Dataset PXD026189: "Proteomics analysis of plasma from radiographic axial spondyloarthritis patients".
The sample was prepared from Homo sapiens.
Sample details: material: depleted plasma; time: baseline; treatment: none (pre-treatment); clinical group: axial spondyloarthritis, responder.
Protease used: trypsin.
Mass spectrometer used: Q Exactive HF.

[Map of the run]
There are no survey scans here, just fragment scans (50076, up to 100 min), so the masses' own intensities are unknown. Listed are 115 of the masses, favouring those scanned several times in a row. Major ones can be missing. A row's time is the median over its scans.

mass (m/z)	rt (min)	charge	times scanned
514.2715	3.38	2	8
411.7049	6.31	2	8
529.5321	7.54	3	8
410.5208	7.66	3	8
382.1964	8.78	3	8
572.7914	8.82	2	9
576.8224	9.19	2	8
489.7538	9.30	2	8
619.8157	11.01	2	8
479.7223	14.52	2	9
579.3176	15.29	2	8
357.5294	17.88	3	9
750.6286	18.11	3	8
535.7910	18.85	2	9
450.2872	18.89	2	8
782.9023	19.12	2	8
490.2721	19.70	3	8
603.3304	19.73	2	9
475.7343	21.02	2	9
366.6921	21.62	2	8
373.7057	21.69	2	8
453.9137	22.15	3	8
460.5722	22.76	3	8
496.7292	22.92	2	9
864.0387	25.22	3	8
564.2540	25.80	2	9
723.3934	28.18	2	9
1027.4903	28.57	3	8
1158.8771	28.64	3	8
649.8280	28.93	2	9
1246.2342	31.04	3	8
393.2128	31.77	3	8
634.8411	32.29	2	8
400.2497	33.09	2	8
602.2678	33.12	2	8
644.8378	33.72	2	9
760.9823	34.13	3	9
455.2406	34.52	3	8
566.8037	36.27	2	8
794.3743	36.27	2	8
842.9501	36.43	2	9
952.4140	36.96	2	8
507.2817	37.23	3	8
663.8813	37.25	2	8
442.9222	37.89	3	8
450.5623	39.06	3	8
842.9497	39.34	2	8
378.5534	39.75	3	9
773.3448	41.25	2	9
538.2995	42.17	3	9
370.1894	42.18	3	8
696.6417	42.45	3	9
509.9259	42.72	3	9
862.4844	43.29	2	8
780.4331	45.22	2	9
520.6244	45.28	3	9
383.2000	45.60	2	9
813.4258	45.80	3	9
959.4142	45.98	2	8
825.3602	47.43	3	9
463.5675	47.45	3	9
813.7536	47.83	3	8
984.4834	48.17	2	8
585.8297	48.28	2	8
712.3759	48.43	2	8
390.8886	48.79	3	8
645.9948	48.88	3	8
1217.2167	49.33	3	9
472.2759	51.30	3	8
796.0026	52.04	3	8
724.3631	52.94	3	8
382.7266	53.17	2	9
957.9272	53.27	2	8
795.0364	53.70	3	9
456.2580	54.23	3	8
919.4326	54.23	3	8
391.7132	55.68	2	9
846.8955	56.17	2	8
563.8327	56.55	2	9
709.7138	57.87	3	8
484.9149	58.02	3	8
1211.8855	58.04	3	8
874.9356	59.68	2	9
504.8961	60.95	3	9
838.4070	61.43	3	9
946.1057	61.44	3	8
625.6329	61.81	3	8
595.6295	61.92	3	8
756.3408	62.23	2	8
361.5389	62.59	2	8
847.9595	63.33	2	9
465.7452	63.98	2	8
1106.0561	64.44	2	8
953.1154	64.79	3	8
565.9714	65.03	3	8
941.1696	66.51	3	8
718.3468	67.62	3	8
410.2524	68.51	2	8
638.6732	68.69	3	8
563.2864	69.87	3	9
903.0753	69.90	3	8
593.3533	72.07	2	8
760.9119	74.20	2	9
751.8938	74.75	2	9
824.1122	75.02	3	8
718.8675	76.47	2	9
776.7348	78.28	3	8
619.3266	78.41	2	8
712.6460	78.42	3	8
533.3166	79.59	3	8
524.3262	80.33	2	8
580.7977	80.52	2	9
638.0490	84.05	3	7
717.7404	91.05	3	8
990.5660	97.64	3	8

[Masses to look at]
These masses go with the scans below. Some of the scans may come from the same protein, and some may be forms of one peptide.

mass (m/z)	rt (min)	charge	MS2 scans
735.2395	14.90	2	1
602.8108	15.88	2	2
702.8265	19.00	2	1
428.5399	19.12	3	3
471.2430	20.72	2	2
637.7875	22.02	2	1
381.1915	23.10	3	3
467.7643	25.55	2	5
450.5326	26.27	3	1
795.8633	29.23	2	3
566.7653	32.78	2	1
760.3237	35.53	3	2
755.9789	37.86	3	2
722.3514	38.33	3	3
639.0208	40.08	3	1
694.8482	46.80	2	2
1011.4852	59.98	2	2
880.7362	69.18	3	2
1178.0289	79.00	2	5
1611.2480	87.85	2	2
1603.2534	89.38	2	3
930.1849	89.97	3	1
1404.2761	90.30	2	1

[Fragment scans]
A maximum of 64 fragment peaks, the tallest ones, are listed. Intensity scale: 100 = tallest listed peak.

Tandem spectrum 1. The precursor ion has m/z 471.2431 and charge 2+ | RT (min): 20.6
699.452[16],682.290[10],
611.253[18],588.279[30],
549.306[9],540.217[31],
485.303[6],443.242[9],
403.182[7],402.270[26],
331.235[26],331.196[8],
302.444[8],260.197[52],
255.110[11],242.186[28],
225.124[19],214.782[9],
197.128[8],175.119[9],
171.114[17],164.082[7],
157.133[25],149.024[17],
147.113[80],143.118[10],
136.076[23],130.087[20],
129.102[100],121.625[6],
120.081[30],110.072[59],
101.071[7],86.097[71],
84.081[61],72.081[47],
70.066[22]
Ranked matches:
* KLC[+47.9847]M[+15.9949]AALK [90%]
Fragment annotation:
84.081: K-NH3 immonium
86.097: L/I immonium
129.102: y1-H2O+
130.087: y1-NH3+
147.113: y1+
242.186: b2+
260.197: y2+
331.235: y3+
402.270: y4+
540.217: b4+
549.306: y5+
611.253: b5+
682.290: b6+

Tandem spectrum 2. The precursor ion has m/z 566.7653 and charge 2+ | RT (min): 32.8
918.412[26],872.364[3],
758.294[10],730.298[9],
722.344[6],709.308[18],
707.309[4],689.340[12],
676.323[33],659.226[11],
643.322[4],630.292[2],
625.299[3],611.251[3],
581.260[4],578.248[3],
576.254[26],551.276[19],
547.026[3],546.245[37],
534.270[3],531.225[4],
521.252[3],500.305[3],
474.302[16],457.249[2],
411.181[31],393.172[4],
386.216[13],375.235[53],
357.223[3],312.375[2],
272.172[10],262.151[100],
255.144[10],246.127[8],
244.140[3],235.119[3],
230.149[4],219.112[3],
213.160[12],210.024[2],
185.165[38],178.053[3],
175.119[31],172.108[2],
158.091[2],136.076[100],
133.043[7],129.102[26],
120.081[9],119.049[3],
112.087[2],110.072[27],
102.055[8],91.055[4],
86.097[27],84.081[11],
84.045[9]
Ranked matches:
* C[+57.0215]LHPC[+47.9847]VISR [90%]
Fragment annotation:
86.097: L/I immonium
110.072: H immonium
112.087: R-NH3 immonium
133.043: a1+
158.091: y1-NH3+
175.119: y1+
185.165: internal VI-CO
213.160: internal VI
235.119: internal HP
244.140: y2-H2O+
246.127: a2+
262.151: y2+
357.223: y3-H2O+
375.235: y3+
393.172: b3-H2O+
411.181: b3+
474.302: y4+
625.299: y5+
659.226: b5+
722.344: y6+
730.298: a6+
758.294: b6+

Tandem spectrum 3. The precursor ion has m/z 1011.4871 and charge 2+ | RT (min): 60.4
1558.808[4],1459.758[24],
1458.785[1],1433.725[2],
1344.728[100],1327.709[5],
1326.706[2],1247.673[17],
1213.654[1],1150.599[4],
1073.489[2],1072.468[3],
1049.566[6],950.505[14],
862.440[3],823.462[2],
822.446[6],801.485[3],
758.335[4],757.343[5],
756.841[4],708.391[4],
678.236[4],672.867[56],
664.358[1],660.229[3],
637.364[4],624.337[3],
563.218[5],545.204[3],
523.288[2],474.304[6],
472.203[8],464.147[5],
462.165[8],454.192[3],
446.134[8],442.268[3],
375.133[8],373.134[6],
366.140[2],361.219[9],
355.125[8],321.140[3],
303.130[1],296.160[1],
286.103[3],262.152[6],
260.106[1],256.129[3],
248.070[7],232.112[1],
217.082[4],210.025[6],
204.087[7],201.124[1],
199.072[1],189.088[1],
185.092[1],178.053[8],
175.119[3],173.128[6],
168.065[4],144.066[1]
Ranked matches:
* DTSC[+57.0215]VN[+0.9840]PPTVQNAYIVSR [99%]
Fragment annotation:
173.128: internal TV-CO
175.119: y1+
189.088: a2+
199.072: b2-H2O+
201.124: internal TV
217.082: b2+
232.112: internal C[+57.0215]V-CO
248.070: internal SC[+57.0215]
260.106: internal C[+57.0215]V
262.152: y2+
286.103: b3-H2O+
296.160: internal PPT
361.219: y3+
375.133: internal C[+57.0215]VN[+0.9840]
446.134: b4-H2O+
462.165: internal SC[+57.0215]VN[+0.9840]
464.147: b4+
474.304: y4+
523.288: internal PPTVQ
545.204: b5-H2O+
563.218: b5+
624.337: y11++
637.364: y5+
660.229: b6-H2O+
664.358: y12-NH3++
672.867: y12++
678.236: b6+
708.391: y6+
822.446: y7+
950.505: y8+
1049.566: y9+
1072.468: b10+
1247.673: y11+
1326.706: y12-H2O+
1327.709: y12-NH3+
1344.728: y12+
1459.758: y13+
1558.808: y14+

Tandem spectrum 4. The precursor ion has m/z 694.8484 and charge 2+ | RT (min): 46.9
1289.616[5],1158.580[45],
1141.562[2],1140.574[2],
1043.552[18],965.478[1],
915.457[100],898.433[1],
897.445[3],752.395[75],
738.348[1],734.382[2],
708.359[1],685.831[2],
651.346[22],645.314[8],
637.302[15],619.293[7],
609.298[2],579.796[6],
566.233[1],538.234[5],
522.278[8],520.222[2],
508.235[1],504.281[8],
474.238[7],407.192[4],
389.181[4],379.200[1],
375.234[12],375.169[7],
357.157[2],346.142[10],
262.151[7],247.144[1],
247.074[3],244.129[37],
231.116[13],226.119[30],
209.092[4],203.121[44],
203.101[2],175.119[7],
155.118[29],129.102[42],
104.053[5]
Ranked matches:
* VMDKYTFELSR [99%]
Fragment annotation:
104.053: M immonium
175.119: y1+
203.121: a2+
231.116: b2+
244.129: internal DK
247.074: internal MD
262.151: y2+
346.142: b3+
375.169: internal MDK
375.234: y3+
407.192: internal DKY
474.238: b4+
504.281: y4+
522.278: y8++
538.234: internal MDKY
579.796: y9++
619.293: b5-H2O+
637.302: b5+
645.314: y10++
651.346: y5+
734.382: y6-H2O+
738.348: b6+
752.395: y6+
897.445: y7-H2O+
898.433: y7-NH3+
915.457: y7+
1043.552: y8+
1140.574: y9-H2O+
1141.562: y9-NH3+
1158.580: y9+
1289.616: y10+

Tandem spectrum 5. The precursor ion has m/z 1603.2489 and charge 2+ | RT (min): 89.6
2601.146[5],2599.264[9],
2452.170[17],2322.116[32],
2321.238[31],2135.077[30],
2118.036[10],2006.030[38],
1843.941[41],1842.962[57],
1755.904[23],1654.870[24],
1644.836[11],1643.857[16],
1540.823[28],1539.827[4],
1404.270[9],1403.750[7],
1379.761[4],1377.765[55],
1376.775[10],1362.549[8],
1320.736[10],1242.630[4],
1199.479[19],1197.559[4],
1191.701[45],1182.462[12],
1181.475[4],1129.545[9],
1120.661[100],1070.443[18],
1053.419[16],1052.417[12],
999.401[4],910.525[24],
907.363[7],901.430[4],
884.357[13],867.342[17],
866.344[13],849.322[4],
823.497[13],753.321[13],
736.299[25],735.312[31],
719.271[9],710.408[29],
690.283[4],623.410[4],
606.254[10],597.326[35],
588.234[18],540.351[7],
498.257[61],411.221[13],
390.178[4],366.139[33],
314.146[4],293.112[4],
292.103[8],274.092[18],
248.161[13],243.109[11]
Ranked matches:
* EYANQFMWEYSTNYGQ[+0.9840]APLSLLVSYTK isolated at M+1 [90%]
Fragment annotation:
243.109: internal NQ
248.161: y2+
293.112: b2+
314.146: internal ANQ
390.178: internal NQF
411.221: y3+
498.257: y4+
588.234: b5-H2O+
597.326: y5+
606.254: b5+
623.410: internal PLSLLV
710.408: y6+
735.312: b6-H2O+
736.299: b6-NH3+
753.321: b6+
823.497: y7+
866.344: b7-H2O+
867.342: b7-NH3+
884.357: b7+
910.525: y8+
1052.417: b8-H2O+
1053.419: b8-NH3+
1070.443: b8+
1120.661: y10+
1181.475: b9-H2O+
1182.462: b9-NH3+
1191.701: y11+
1199.479: b9+
1320.736: y12+
1362.549: b10+
1377.765: y13+
1540.823: y14+
1654.870: y15+
1755.904: y16+
1842.962: y17+
2006.030: y18+
2118.036: y19-NH3+
2135.077: y19+
2452.170: y21+
2599.264: y22+

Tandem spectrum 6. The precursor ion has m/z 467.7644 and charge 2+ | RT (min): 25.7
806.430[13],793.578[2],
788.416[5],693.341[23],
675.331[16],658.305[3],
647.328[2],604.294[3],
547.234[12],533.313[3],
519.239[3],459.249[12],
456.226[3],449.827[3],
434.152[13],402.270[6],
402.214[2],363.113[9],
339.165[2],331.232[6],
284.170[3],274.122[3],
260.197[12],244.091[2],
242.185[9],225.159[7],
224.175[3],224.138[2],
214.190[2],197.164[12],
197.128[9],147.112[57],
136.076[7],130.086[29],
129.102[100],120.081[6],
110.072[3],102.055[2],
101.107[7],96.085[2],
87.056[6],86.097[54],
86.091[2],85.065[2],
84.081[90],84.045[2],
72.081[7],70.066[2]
Relative to scan 1, the neutral mass is about 6.96 Da lighter. Recurring here: scan 1's b2+, y1+, y2+, y3+ and y4+. Moved by the same mass: that scan's b5+ to 604.294, b6+ to 675.331.
Ranked matches:
* KLC[+57.0215]MAALK [99%]
Fragment annotation:
84.081: K-NH3 immonium
86.097: L/I immonium
101.107: a1+
129.102: y1-H2O+
130.086: y1-NH3+
147.112: y1+
214.190: a2+
224.175: b2-H2O+
225.159: b2-NH3+
242.185: b2+
260.197: y2+
274.122: internal LC[+57.0215]
331.232: y3+
363.113: internal C[+57.0215]MA
402.214: b3+
402.270: y4+
434.152: internal C[+57.0215]MAA
459.249: precursor-NH3++
533.313: y5+
604.294: b5+
658.305: b6-NH3+
675.331: b6+
693.341: y6+
788.416: b7+
806.430: y7+

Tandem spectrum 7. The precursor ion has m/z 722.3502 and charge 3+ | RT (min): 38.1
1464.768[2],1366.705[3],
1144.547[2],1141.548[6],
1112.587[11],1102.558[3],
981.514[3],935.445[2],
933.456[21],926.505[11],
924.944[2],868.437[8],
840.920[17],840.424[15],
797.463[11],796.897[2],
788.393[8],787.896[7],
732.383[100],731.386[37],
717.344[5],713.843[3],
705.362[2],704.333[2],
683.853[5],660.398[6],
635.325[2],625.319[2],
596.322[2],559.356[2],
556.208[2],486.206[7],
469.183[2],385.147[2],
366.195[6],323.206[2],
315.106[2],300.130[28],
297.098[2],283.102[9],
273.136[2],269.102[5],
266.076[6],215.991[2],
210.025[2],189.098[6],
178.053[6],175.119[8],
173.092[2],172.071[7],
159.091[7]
Ranked matches:
* NGQWSEPPKC[+57.0215]LHPC[+57.0215]VISR [99%]
Fragment annotation:
159.091: W immonium
172.071: b2+
175.119: y1+
283.102: b3-NH3+
300.130: b3+
323.206: internal PPK
366.195: y6++
469.183: b4-NH3+
486.206: b4+
556.208: b5-NH3+
596.322: internal PPKC[+57.0215]L
635.325: y10++
683.853: y11++
731.386: y6+
732.383: y12++
787.896: y13-H2O++
788.393: y13-NH3++
796.897: y13++
840.424: y14++
840.920: y14++ M+1
868.437: y7+
924.944: y15-NH3++
933.456: y15++
981.514: y8+
1141.548: y9+
1366.705: y11+

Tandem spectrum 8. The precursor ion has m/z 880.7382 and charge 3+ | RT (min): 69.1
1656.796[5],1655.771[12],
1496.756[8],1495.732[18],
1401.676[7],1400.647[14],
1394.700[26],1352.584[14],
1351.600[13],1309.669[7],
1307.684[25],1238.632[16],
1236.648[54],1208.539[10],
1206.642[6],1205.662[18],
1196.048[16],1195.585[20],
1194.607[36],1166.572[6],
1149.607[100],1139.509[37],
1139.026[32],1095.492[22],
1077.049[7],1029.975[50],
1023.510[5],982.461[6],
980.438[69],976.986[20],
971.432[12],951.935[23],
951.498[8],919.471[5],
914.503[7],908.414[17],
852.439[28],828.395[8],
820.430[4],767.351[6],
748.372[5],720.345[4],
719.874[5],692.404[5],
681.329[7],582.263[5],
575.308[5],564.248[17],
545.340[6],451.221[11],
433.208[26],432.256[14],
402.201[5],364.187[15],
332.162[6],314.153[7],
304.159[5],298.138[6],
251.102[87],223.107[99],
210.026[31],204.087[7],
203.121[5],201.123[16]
Ranked matches:
* SYLSMVGSC[+57.0215]C[+57.0215]TSASPTVC[+57.0215]FLKER [99%]
Fragment annotation:
201.123: internal LS
223.107: a2+
251.102: b2+
304.159: y2+
314.153: internal LSM-H2O
332.162: internal LSM
364.187: b3+
432.256: y3+
433.208: b4-H2O+
451.221: b4+
545.340: y4+
564.248: b5-H2O+
575.308: y9++
582.263: b5+
681.329: b6+
692.404: y5+
720.345: b7-H2O+
748.372: y13++
828.395: y14++
852.439: y6+
908.414: y15++
951.498: y7+
951.935: y16++
971.432: y17-H2O++
980.438: y17++
1029.975: y18++
1095.492: y19++
1139.026: y20++
1149.607: y9+
1236.648: y10+
1307.684: y11+
1394.700: y12+
1495.732: y13+
1655.771: y14+

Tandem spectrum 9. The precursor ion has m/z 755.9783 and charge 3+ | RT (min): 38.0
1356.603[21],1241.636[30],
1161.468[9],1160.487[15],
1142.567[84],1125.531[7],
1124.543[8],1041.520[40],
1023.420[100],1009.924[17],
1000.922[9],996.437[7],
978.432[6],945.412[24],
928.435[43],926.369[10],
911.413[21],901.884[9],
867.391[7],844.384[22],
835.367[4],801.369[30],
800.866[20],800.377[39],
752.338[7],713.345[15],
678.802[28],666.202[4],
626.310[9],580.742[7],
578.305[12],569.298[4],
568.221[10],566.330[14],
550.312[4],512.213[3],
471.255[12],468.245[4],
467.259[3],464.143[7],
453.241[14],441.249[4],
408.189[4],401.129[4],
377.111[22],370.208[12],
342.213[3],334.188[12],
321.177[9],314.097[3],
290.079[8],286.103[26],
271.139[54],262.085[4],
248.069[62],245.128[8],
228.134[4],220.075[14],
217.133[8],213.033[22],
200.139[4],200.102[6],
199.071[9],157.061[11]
Ranked matches:
* SC[+57.0215]ESN[+0.9840]SPFPVHPGTAEC[+57.0215]C[+57.0215]TK [99%]
Fragment annotation:
217.133: internal PF-CO
220.075: a2+
245.128: internal PF
248.069: b2+
262.085: internal C[+57.0215]T
290.079: internal C[+57.0215]E
334.188: internal PVH
377.111: b3+
408.189: y3+
441.249: internal PFPV
464.143: b4+
512.213: y9++
568.221: y4+
578.305: internal PFPVH
580.742: y10++
666.202: b6+
678.802: y12++
752.338: y13++
800.866: y14++
801.369: y14++ M+1
835.367: y15-H2O++
844.384: y15++
901.884: y16++
926.369: y8+
945.412: y17++
1000.922: y18-H2O++
1009.924: y18++
1023.420: y9+
1160.487: y10+
1356.603: y12+

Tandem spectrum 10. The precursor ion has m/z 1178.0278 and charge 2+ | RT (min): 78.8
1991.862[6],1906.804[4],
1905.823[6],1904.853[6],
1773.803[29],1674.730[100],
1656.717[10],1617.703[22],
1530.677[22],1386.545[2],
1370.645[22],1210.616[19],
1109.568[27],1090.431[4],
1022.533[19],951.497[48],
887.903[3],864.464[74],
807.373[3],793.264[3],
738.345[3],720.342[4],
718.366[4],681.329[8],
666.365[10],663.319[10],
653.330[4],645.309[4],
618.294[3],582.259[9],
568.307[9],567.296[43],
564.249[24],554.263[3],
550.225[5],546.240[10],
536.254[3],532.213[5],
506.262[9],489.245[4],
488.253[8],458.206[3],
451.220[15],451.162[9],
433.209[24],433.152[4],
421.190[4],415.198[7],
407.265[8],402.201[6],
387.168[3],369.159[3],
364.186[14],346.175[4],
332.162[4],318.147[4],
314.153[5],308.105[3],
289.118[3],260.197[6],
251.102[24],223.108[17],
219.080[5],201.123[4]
Relative to scan 8, this peptide measures about 285.15 Da lighter. The peaks in common include scan 8's b2+, b3+, b4+, b5+ and b6+. Shifted by that mass: scan 8's y6+ to 567.296 (y4+ here), y9+ to 864.464 (y7+ here), y10+ to 951.497 (y8+ here), y11+ to 1022.533 (y9+ here), y12+ to 1109.568 (y10+ here).
Ranked matches:
* SYLSMVGSC[+57.0215]C[+57.0215]TSASPTVC[+57.0215]FLK [99%]
Fragment annotation:
201.123: internal LS
219.080: internal SM
223.108: a2+
251.102: b2+
260.197: y2+
308.105: internal C[+57.0215]F
314.153: internal LSM-H2O
318.147: internal SMV
332.162: internal LSM
346.175: b3-H2O+
364.186: b3+
407.265: y3+
421.190: internal C[+57.0215]FL
433.209: b4-H2O+
451.220: b4+
458.206: internal PTVC[+57.0215]
554.263: a5+
564.249: b5-H2O+
567.296: y4+
582.259: b5+
653.330: a6+
663.319: b6-H2O+
666.365: y5+
681.329: b6+
720.342: b7-H2O+
738.345: b7+
807.373: b8-H2O+
864.464: y7+
951.497: y8+
1022.533: y9+
1109.568: y10+
1210.616: y11+
1370.645: y12+
1386.545: b13-H2O+
1530.677: y13+
1617.703: y14+
1656.717: y15-H2O+
1674.730: y15+
1773.803: y16+
1904.853: y17+
1991.862: y18+

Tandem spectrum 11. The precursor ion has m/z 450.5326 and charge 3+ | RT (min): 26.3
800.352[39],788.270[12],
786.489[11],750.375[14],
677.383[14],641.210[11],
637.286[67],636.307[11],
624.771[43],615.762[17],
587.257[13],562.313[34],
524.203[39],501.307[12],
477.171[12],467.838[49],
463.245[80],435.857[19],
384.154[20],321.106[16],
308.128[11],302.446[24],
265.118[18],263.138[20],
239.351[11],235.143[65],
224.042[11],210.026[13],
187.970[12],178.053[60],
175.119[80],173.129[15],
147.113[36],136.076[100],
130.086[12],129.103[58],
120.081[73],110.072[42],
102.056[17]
Ranked matches:
* TGESVEFVC[+57.0215]KR with a calcium ion in place of two protons (+37.947 Da) (unlocalised) [90%]
Fragment annotation:
102.056: E immonium
120.081: F immonium
175.119: y1+
463.245: y3+
562.313: y4+
587.257: y9-H2O++
615.762: y10-H2O++
624.771: y10++
641.210: b6+
788.270: b7+

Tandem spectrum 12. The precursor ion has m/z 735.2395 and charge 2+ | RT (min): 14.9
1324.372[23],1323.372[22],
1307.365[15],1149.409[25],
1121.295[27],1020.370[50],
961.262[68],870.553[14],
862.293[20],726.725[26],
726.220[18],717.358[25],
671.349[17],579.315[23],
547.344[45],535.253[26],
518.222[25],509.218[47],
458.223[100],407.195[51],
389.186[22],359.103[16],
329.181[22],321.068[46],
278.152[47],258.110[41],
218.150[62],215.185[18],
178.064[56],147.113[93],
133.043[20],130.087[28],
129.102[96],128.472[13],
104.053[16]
Ranked matches:
* C[+57.0215]C[+57.0215]ESASEDC[+57.0215]MAK with a sodium ion in place of a proton (+21.982 Da) (unlocalised) [90%]
Fragment annotation:
104.053: M immonium
129.102: y1-H2O+
130.087: y1-NH3+
133.043: a1+
147.113: y1+
218.150: y2+
321.068: b2+
509.218: y4+
726.725: precursor-NH3++
862.293: y7+
961.262: b8+
1020.370: y9+
1121.295: b9+
1149.409: y10+
1323.372: b11+
1324.372: b11+ M+1

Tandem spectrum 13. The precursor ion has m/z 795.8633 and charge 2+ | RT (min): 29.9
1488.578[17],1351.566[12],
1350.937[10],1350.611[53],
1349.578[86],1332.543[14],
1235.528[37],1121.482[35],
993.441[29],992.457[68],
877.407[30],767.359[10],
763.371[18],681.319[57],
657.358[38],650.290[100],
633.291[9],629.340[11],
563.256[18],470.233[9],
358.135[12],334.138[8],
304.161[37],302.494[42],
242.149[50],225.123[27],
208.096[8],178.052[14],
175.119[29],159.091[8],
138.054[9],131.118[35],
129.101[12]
Ranked matches:
* LQNNEN[+0.9840]NISC[+57.0215]VER [90%]
* LQNNENN[+0.9840]ISC[+57.0215]VER [5%]
Fragment annotation for the first candidate:
175.119: y1+
225.123: b2-NH3+
242.149: b2+
304.161: y2+
358.135: internal NNE
470.233: b4+
563.256: y4+
650.290: y5+
763.371: y6+
877.407: y7+
992.457: y8+
1121.482: y9+
1235.528: y10+
1332.543: y11-NH3+
1349.578: y11+

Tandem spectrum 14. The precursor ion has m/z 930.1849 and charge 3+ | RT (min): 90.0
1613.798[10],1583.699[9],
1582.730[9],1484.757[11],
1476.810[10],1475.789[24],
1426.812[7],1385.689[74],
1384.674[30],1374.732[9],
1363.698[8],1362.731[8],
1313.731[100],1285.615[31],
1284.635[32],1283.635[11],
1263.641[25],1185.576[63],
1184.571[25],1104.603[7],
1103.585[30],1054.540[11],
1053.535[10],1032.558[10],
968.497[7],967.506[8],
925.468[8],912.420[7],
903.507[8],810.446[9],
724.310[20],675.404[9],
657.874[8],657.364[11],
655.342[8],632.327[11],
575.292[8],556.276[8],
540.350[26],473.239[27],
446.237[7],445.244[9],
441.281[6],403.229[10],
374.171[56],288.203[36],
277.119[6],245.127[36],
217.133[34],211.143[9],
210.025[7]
Ranked matches:
* LAQKVPTADLED[-18.0106]VLPLAEDITNILSK [15%]
* LAQKVPTAD[-18.0106]LEDVLPLAEDITNILSK [15%]
* LAQKVPT[-18.0106]ADLEDVLPLAEDITNILSK [10%]
Fragment annotation for the first candidate:
441.281: b4+
540.350: b5+
632.327: b12++
657.364: y12++
675.404: y6+
903.507: y8+
1032.558: y9+
1103.585: y10+
1263.641: b12+
1313.731: y12+
1362.731: b13+
1426.812: y13+
1475.789: b14+

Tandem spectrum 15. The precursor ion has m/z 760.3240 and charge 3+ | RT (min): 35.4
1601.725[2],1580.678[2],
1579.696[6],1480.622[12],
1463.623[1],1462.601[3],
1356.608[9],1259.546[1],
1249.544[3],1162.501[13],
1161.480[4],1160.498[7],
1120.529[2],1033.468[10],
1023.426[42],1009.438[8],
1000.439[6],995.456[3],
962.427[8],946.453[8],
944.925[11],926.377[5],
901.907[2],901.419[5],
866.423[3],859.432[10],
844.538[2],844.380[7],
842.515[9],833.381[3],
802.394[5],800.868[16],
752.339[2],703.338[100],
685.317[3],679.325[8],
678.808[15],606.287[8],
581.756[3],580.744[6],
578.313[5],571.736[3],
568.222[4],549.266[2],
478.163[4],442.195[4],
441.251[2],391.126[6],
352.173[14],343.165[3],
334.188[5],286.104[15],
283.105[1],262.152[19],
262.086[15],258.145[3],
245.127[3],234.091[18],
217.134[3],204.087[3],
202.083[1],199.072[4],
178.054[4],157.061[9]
Relative to scan 9, this peptide measures about 13.04 Da heavier. The peaks in common include that scan's y9+, y10+, y10++, y12+, y12++, y13++, y14++ and y15++.
Ranked matches:
* SC[+71.0371]ESNSPFPVHPGTAEC[+57.0215]C[+57.0215]TK [75%]
Fragment annotation:
234.091: a2+
262.086: b2+
334.188: internal PVH
391.126: b3+
441.251: internal PFPV
478.163: b4+
568.222: y4+
571.736: y10-H2O++
578.313: internal PFPVH
580.744: y10++
678.808: y12++
752.339: y13++
800.868: y14++
844.380: y15++
901.419: y16++
926.377: y8+
944.925: y17++
1000.439: y18-H2O++
1009.438: y18++
1023.426: y9+
1160.498: y10+
1259.546: y11+
1356.608: y12+

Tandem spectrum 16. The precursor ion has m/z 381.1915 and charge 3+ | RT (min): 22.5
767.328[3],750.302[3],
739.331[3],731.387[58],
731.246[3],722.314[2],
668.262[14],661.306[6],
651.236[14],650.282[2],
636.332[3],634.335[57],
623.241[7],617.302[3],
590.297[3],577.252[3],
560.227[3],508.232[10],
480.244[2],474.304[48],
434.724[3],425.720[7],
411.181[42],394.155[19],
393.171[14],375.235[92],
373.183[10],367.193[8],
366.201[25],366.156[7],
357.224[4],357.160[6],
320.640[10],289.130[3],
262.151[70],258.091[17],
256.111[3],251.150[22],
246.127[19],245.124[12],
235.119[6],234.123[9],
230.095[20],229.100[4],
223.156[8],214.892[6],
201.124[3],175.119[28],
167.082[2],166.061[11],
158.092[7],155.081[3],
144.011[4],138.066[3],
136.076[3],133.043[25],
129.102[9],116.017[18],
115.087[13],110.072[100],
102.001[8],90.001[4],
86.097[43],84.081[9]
Compared with scan 2, the neutral mass is about 9.04 Da heavier. Recurring here: that scan's b3+, y1+, y2+, y3+ and y4+. Moved by the same mass: that scan's b5+ to 668.262, b6+ to 767.328, y5+ to 634.335, y6+ to 731.387.
Ranked matches:
* C[+57.0215]LHPC[+57.0215]VISR [99%]
Fragment annotation:
86.097: L/I immonium
110.072: H immonium
133.043: a1+
158.092: y1-NH3+
175.119: y1+
201.124: internal IS
223.156: internal LH-CO
230.095: internal PC[+57.0215]-CO
235.119: internal HP
245.124: y2-NH3+
246.127: a2+
251.150: internal LH
256.111: b2-H2O+
258.091: internal PC[+57.0215]
262.151: y2+
357.160: internal PC[+57.0215]V
357.224: y3-H2O+
366.201: y6++
375.235: y3+
393.171: b3-H2O+
411.181: b3+
425.720: y7-H2O++
434.724: y7++
474.304: y4+
508.232: b4+
617.302: y5-NH3+
634.335: y5+
668.262: b5+
731.387: y6+
767.328: b6+

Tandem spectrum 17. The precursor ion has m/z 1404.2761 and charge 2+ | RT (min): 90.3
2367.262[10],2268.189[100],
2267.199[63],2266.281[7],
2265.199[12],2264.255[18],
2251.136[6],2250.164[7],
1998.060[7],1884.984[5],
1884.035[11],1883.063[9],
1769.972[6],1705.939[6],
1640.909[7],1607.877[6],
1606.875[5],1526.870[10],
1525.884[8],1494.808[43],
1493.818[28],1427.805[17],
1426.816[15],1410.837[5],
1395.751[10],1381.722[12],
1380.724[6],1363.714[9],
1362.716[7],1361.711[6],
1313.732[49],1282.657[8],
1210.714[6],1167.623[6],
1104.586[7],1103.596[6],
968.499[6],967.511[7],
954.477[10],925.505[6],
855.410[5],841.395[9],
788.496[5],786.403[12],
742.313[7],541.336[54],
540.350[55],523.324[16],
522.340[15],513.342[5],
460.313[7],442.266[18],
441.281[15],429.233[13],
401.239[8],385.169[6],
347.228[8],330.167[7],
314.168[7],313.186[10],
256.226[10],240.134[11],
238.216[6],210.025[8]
Ranked matches: no confident match

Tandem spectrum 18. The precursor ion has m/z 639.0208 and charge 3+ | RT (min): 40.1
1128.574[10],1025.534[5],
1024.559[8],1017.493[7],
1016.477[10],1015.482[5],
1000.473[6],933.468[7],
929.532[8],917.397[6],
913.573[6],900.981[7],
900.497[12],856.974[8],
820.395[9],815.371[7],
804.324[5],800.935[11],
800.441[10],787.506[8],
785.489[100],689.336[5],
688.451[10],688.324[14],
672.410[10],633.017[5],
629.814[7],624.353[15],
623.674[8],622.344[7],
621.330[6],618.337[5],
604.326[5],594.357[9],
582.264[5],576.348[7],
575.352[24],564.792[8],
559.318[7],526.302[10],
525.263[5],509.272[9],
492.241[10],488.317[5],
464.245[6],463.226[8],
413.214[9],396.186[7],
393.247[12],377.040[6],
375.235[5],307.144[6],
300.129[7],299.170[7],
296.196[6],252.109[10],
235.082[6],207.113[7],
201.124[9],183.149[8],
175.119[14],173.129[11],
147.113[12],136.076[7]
Ranked matches: unknown

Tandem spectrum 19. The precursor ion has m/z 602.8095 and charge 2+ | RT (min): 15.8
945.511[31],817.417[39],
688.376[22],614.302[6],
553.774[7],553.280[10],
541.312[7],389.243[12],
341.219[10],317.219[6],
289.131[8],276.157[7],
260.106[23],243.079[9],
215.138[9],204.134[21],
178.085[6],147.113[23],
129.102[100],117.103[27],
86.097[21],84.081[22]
Ranked matches:
* VC[+57.0215]KEFSHLGK [99%]
Fragment annotation:
84.081: K-NH3 immonium
86.097: L/I immonium
129.102: y1-H2O+
147.113: y1+
204.134: y2+
260.106: b2+
289.131: internal C[+57.0215]K
317.219: y3+
541.312: y5+
553.280: y9++
688.376: y6+
817.417: y7+
945.511: y8+

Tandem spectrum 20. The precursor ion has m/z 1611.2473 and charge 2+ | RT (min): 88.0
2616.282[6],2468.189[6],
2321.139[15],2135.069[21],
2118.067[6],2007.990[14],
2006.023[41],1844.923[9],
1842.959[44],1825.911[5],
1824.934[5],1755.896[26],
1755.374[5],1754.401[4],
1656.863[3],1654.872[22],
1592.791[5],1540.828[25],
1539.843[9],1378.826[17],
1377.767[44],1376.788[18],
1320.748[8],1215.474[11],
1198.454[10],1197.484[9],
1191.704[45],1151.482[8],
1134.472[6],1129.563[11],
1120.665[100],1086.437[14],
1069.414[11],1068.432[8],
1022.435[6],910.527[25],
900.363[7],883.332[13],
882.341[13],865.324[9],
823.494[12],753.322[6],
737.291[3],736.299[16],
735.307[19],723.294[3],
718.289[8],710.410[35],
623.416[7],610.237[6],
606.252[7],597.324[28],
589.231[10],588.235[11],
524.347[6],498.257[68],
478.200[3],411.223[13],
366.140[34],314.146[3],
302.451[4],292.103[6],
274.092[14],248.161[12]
Ranked matches:
* EYANQFM[+15.9949]WEYSTNYGQ[+0.9840]APLSLLVSYTK isolated at M+1 [90%]
Fragment annotation:
248.161: y2+
314.146: internal ANQ
411.223: y3+
478.200: b4+
498.257: y4+
524.347: internal PLSLL
588.235: b5-H2O+
589.231: b5-NH3+
597.324: y5+
606.252: b5+
610.237: internal FM[+15.9949]WE
623.416: internal PLSLLV
710.410: y6+
735.307: b6-H2O+
736.299: b6-NH3+
753.322: b6+
823.494: y7+
882.341: b7-H2O+
883.332: b7-NH3+
900.363: b7+
910.527: y8+
1022.435: b8-CH4SO+
1068.432: b8-H2O+
1069.414: b8-NH3+
1086.437: b8+
1120.665: y10+
1151.482: b9-CH4SO+
1191.704: y11+
1197.484: b9-H2O+
1198.454: b9-NH3+
1215.474: b9+
1320.748: y12+
1377.767: y13+
1540.828: y14+
1654.872: y15+
1755.896: y16+
1824.934: y17-H2O+
1825.911: y17-NH3+
1842.959: y17+
2006.023: y18+
2135.069: y19+
2321.139: y20+
2468.189: y21+

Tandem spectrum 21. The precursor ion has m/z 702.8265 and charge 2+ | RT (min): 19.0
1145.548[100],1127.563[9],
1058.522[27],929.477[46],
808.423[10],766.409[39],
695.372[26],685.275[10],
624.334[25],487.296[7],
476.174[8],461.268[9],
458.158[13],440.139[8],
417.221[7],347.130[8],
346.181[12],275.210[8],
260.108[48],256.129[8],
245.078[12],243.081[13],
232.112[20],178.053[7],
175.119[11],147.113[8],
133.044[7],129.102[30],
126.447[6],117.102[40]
Ranked matches:
* VC[+57.0215]SQ[+0.9840]YAAYGEKK [99%]
Fragment annotation:
129.102: y1-H2O+
133.044: C(cam) immonium
147.113: y1+
232.112: a2+
260.108: b2+
275.210: y2+
461.268: y4+
476.174: b4+
624.334: y5+
695.372: y6+
766.409: y7+
929.477: y8+
1058.522: y9+
1145.548: y10+

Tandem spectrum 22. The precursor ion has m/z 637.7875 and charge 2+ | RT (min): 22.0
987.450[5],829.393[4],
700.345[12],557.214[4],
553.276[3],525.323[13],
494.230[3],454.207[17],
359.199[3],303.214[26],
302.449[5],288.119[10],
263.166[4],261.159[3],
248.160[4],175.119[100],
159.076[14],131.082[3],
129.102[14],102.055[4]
Ranked matches:
* TGESAEFVC[+47.9847]KR [90%]
Fragment annotation:
102.055: E immonium
131.082: a2+
159.076: b2+
175.119: y1+
288.119: b3+
303.214: y2+
454.207: y3+
494.230: y8++
553.276: y4+
700.345: y5+
829.393: y6+
987.450: y8+

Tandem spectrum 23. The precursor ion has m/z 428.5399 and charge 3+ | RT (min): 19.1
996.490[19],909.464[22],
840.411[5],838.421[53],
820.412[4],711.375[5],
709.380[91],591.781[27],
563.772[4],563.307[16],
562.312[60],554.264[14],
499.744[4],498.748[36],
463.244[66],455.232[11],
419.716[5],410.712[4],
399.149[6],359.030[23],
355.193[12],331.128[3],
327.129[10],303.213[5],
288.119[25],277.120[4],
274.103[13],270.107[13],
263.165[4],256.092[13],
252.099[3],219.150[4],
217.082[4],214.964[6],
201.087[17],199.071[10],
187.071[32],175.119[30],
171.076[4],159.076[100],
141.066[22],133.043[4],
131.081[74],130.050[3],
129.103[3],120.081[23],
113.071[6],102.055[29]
Against scan 22, this peptide measures about 9.04 Da heavier. Recurring here: that scan's b2+, b3+, y1+ and y2+. Shifted by that mass: that scan's y3+ to 463.244, y4+ to 562.312, y5+ to 709.380, y6+ to 838.421, y8+ to 996.490.
Ranked matches:
* TGESAEFVC[+57.0215]KR [99%]
Fragment annotation:
102.055: E immonium
120.081: F immonium
131.081: a2+
133.043: C(cam) immonium
141.066: b2-H2O+
159.076: b2+
175.119: y1+
187.071: internal GE
199.071: internal ES-H2O
201.087: internal AE
217.082: internal ES
256.092: internal GES-H2O
270.107: b3-H2O+
274.103: internal GES
277.120: internal EF
288.119: b3+
303.213: y2+
355.193: y5++
410.712: y6-H2O++
419.716: y6++
455.232: y7++
463.244: y3+
498.748: y8++
554.264: y9-H2O++
562.312: y4+
591.781: y10++
709.380: y5+
820.412: y6-H2O+
838.421: y6+
909.464: y7+
996.490: y8+

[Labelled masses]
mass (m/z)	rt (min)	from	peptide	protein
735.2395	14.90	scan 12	C[+57.0215]C[+57.0215]ESASEDC[+57.0215]MAK + a sodium ion in place of a proton (+21.982 Da) (site open)	GC
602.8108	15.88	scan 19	VC[+57.0215]KEFSHLGK	GC
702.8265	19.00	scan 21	VC[+57.0215]SQ[+0.9840]YAAYGEKK	GC
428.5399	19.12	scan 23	TGESAEFVC[+57.0215]KR	CFHR1
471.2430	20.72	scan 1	KLC[+47.9847]M[+15.9949]AALK	GC
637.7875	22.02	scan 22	TGESAEFVC[+47.9847]KR	CFHR1
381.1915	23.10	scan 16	C[+57.0215]LHPC[+57.0215]VISR	CFH (or a close relative)
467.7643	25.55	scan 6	KLC[+57.0215]MAALK	GC
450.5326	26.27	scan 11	TGESVEFVC[+57.0215]KR plus a calcium ion in place of two protons (+37.947 Da), site not determined	CFH
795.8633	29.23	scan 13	LQNNEN[+0.9840]NISC[+57.0215]VER (site uncertain)	CFHR1 (or a close relative)
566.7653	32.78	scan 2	C[+57.0215]LHPC[+47.9847]VISR	CFH (or a close relative)
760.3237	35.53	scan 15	SC[+71.0371]ESNSPFPVHPGTAEC[+57.0215]C[+57.0215]TK (uncertain)	GC, if the peptide is right
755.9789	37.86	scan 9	SC[+57.0215]ESN[+0.9840]SPFPVHPGTAEC[+57.0215]C[+57.0215]TK	GC
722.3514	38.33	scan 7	NGQWSEPPKC[+57.0215]LHPC[+57.0215]VISR	CFH (or a close relative)
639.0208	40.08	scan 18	unassigned	-
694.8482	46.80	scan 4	VMDKYTFELSR	GC
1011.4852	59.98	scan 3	DTSC[+57.0215]VN[+0.9840]PPTVQNAYIVSR	CFH
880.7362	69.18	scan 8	SYLSMVGSC[+57.0215]C[+57.0215]TSASPTVC[+57.0215]FLKER	GC
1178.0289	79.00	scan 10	SYLSMVGSC[+57.0215]C[+57.0215]TSASPTVC[+57.0215]FLK	GC
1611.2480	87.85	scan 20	EYANQFM[+15.9949]WEYSTNYGQ[+0.9840]APLSLLVSYTK isolated at M+1	GC
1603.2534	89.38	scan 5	EYANQFMWEYSTNYGQ[+0.9840]APLSLLVSYTK isolated at M+1	GC
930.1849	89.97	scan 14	LAQKVPTADLED[-18.0106]VLPLAEDITNILSK (only a guess)	GC, if the peptide is right
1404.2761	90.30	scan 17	unassigned	-

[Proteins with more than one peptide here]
- Scans 1, 4, 5, 6, 8, 9, 10, 12, 19, 20 and 21: 9 peptides of Vitamin D-binding protein (GC, P02774). These scans cover residues 28-37, 95-114, 120-127, 154-203, 219-230, 265-276 and 342-352 of its 474 residues. Scans 14 and 15 may belong here too.
- Scans 2, 3, 7, 11 and 16: 4 peptides of Complement factor H (CFH, P08603). These scans cover residues 1045-1062, 1154-1171 and 1193-1203 of its 1231 residues. 2 of the peptides could also come from a close relative.
- Scans 13, 22 and 23: 2 peptides of Complement factor H-related protein 1 (CFHR1, Q03591). These scans cover residues 120-132 and 292-302 of its 330 residues. 1 of the peptides could also come from a close relative.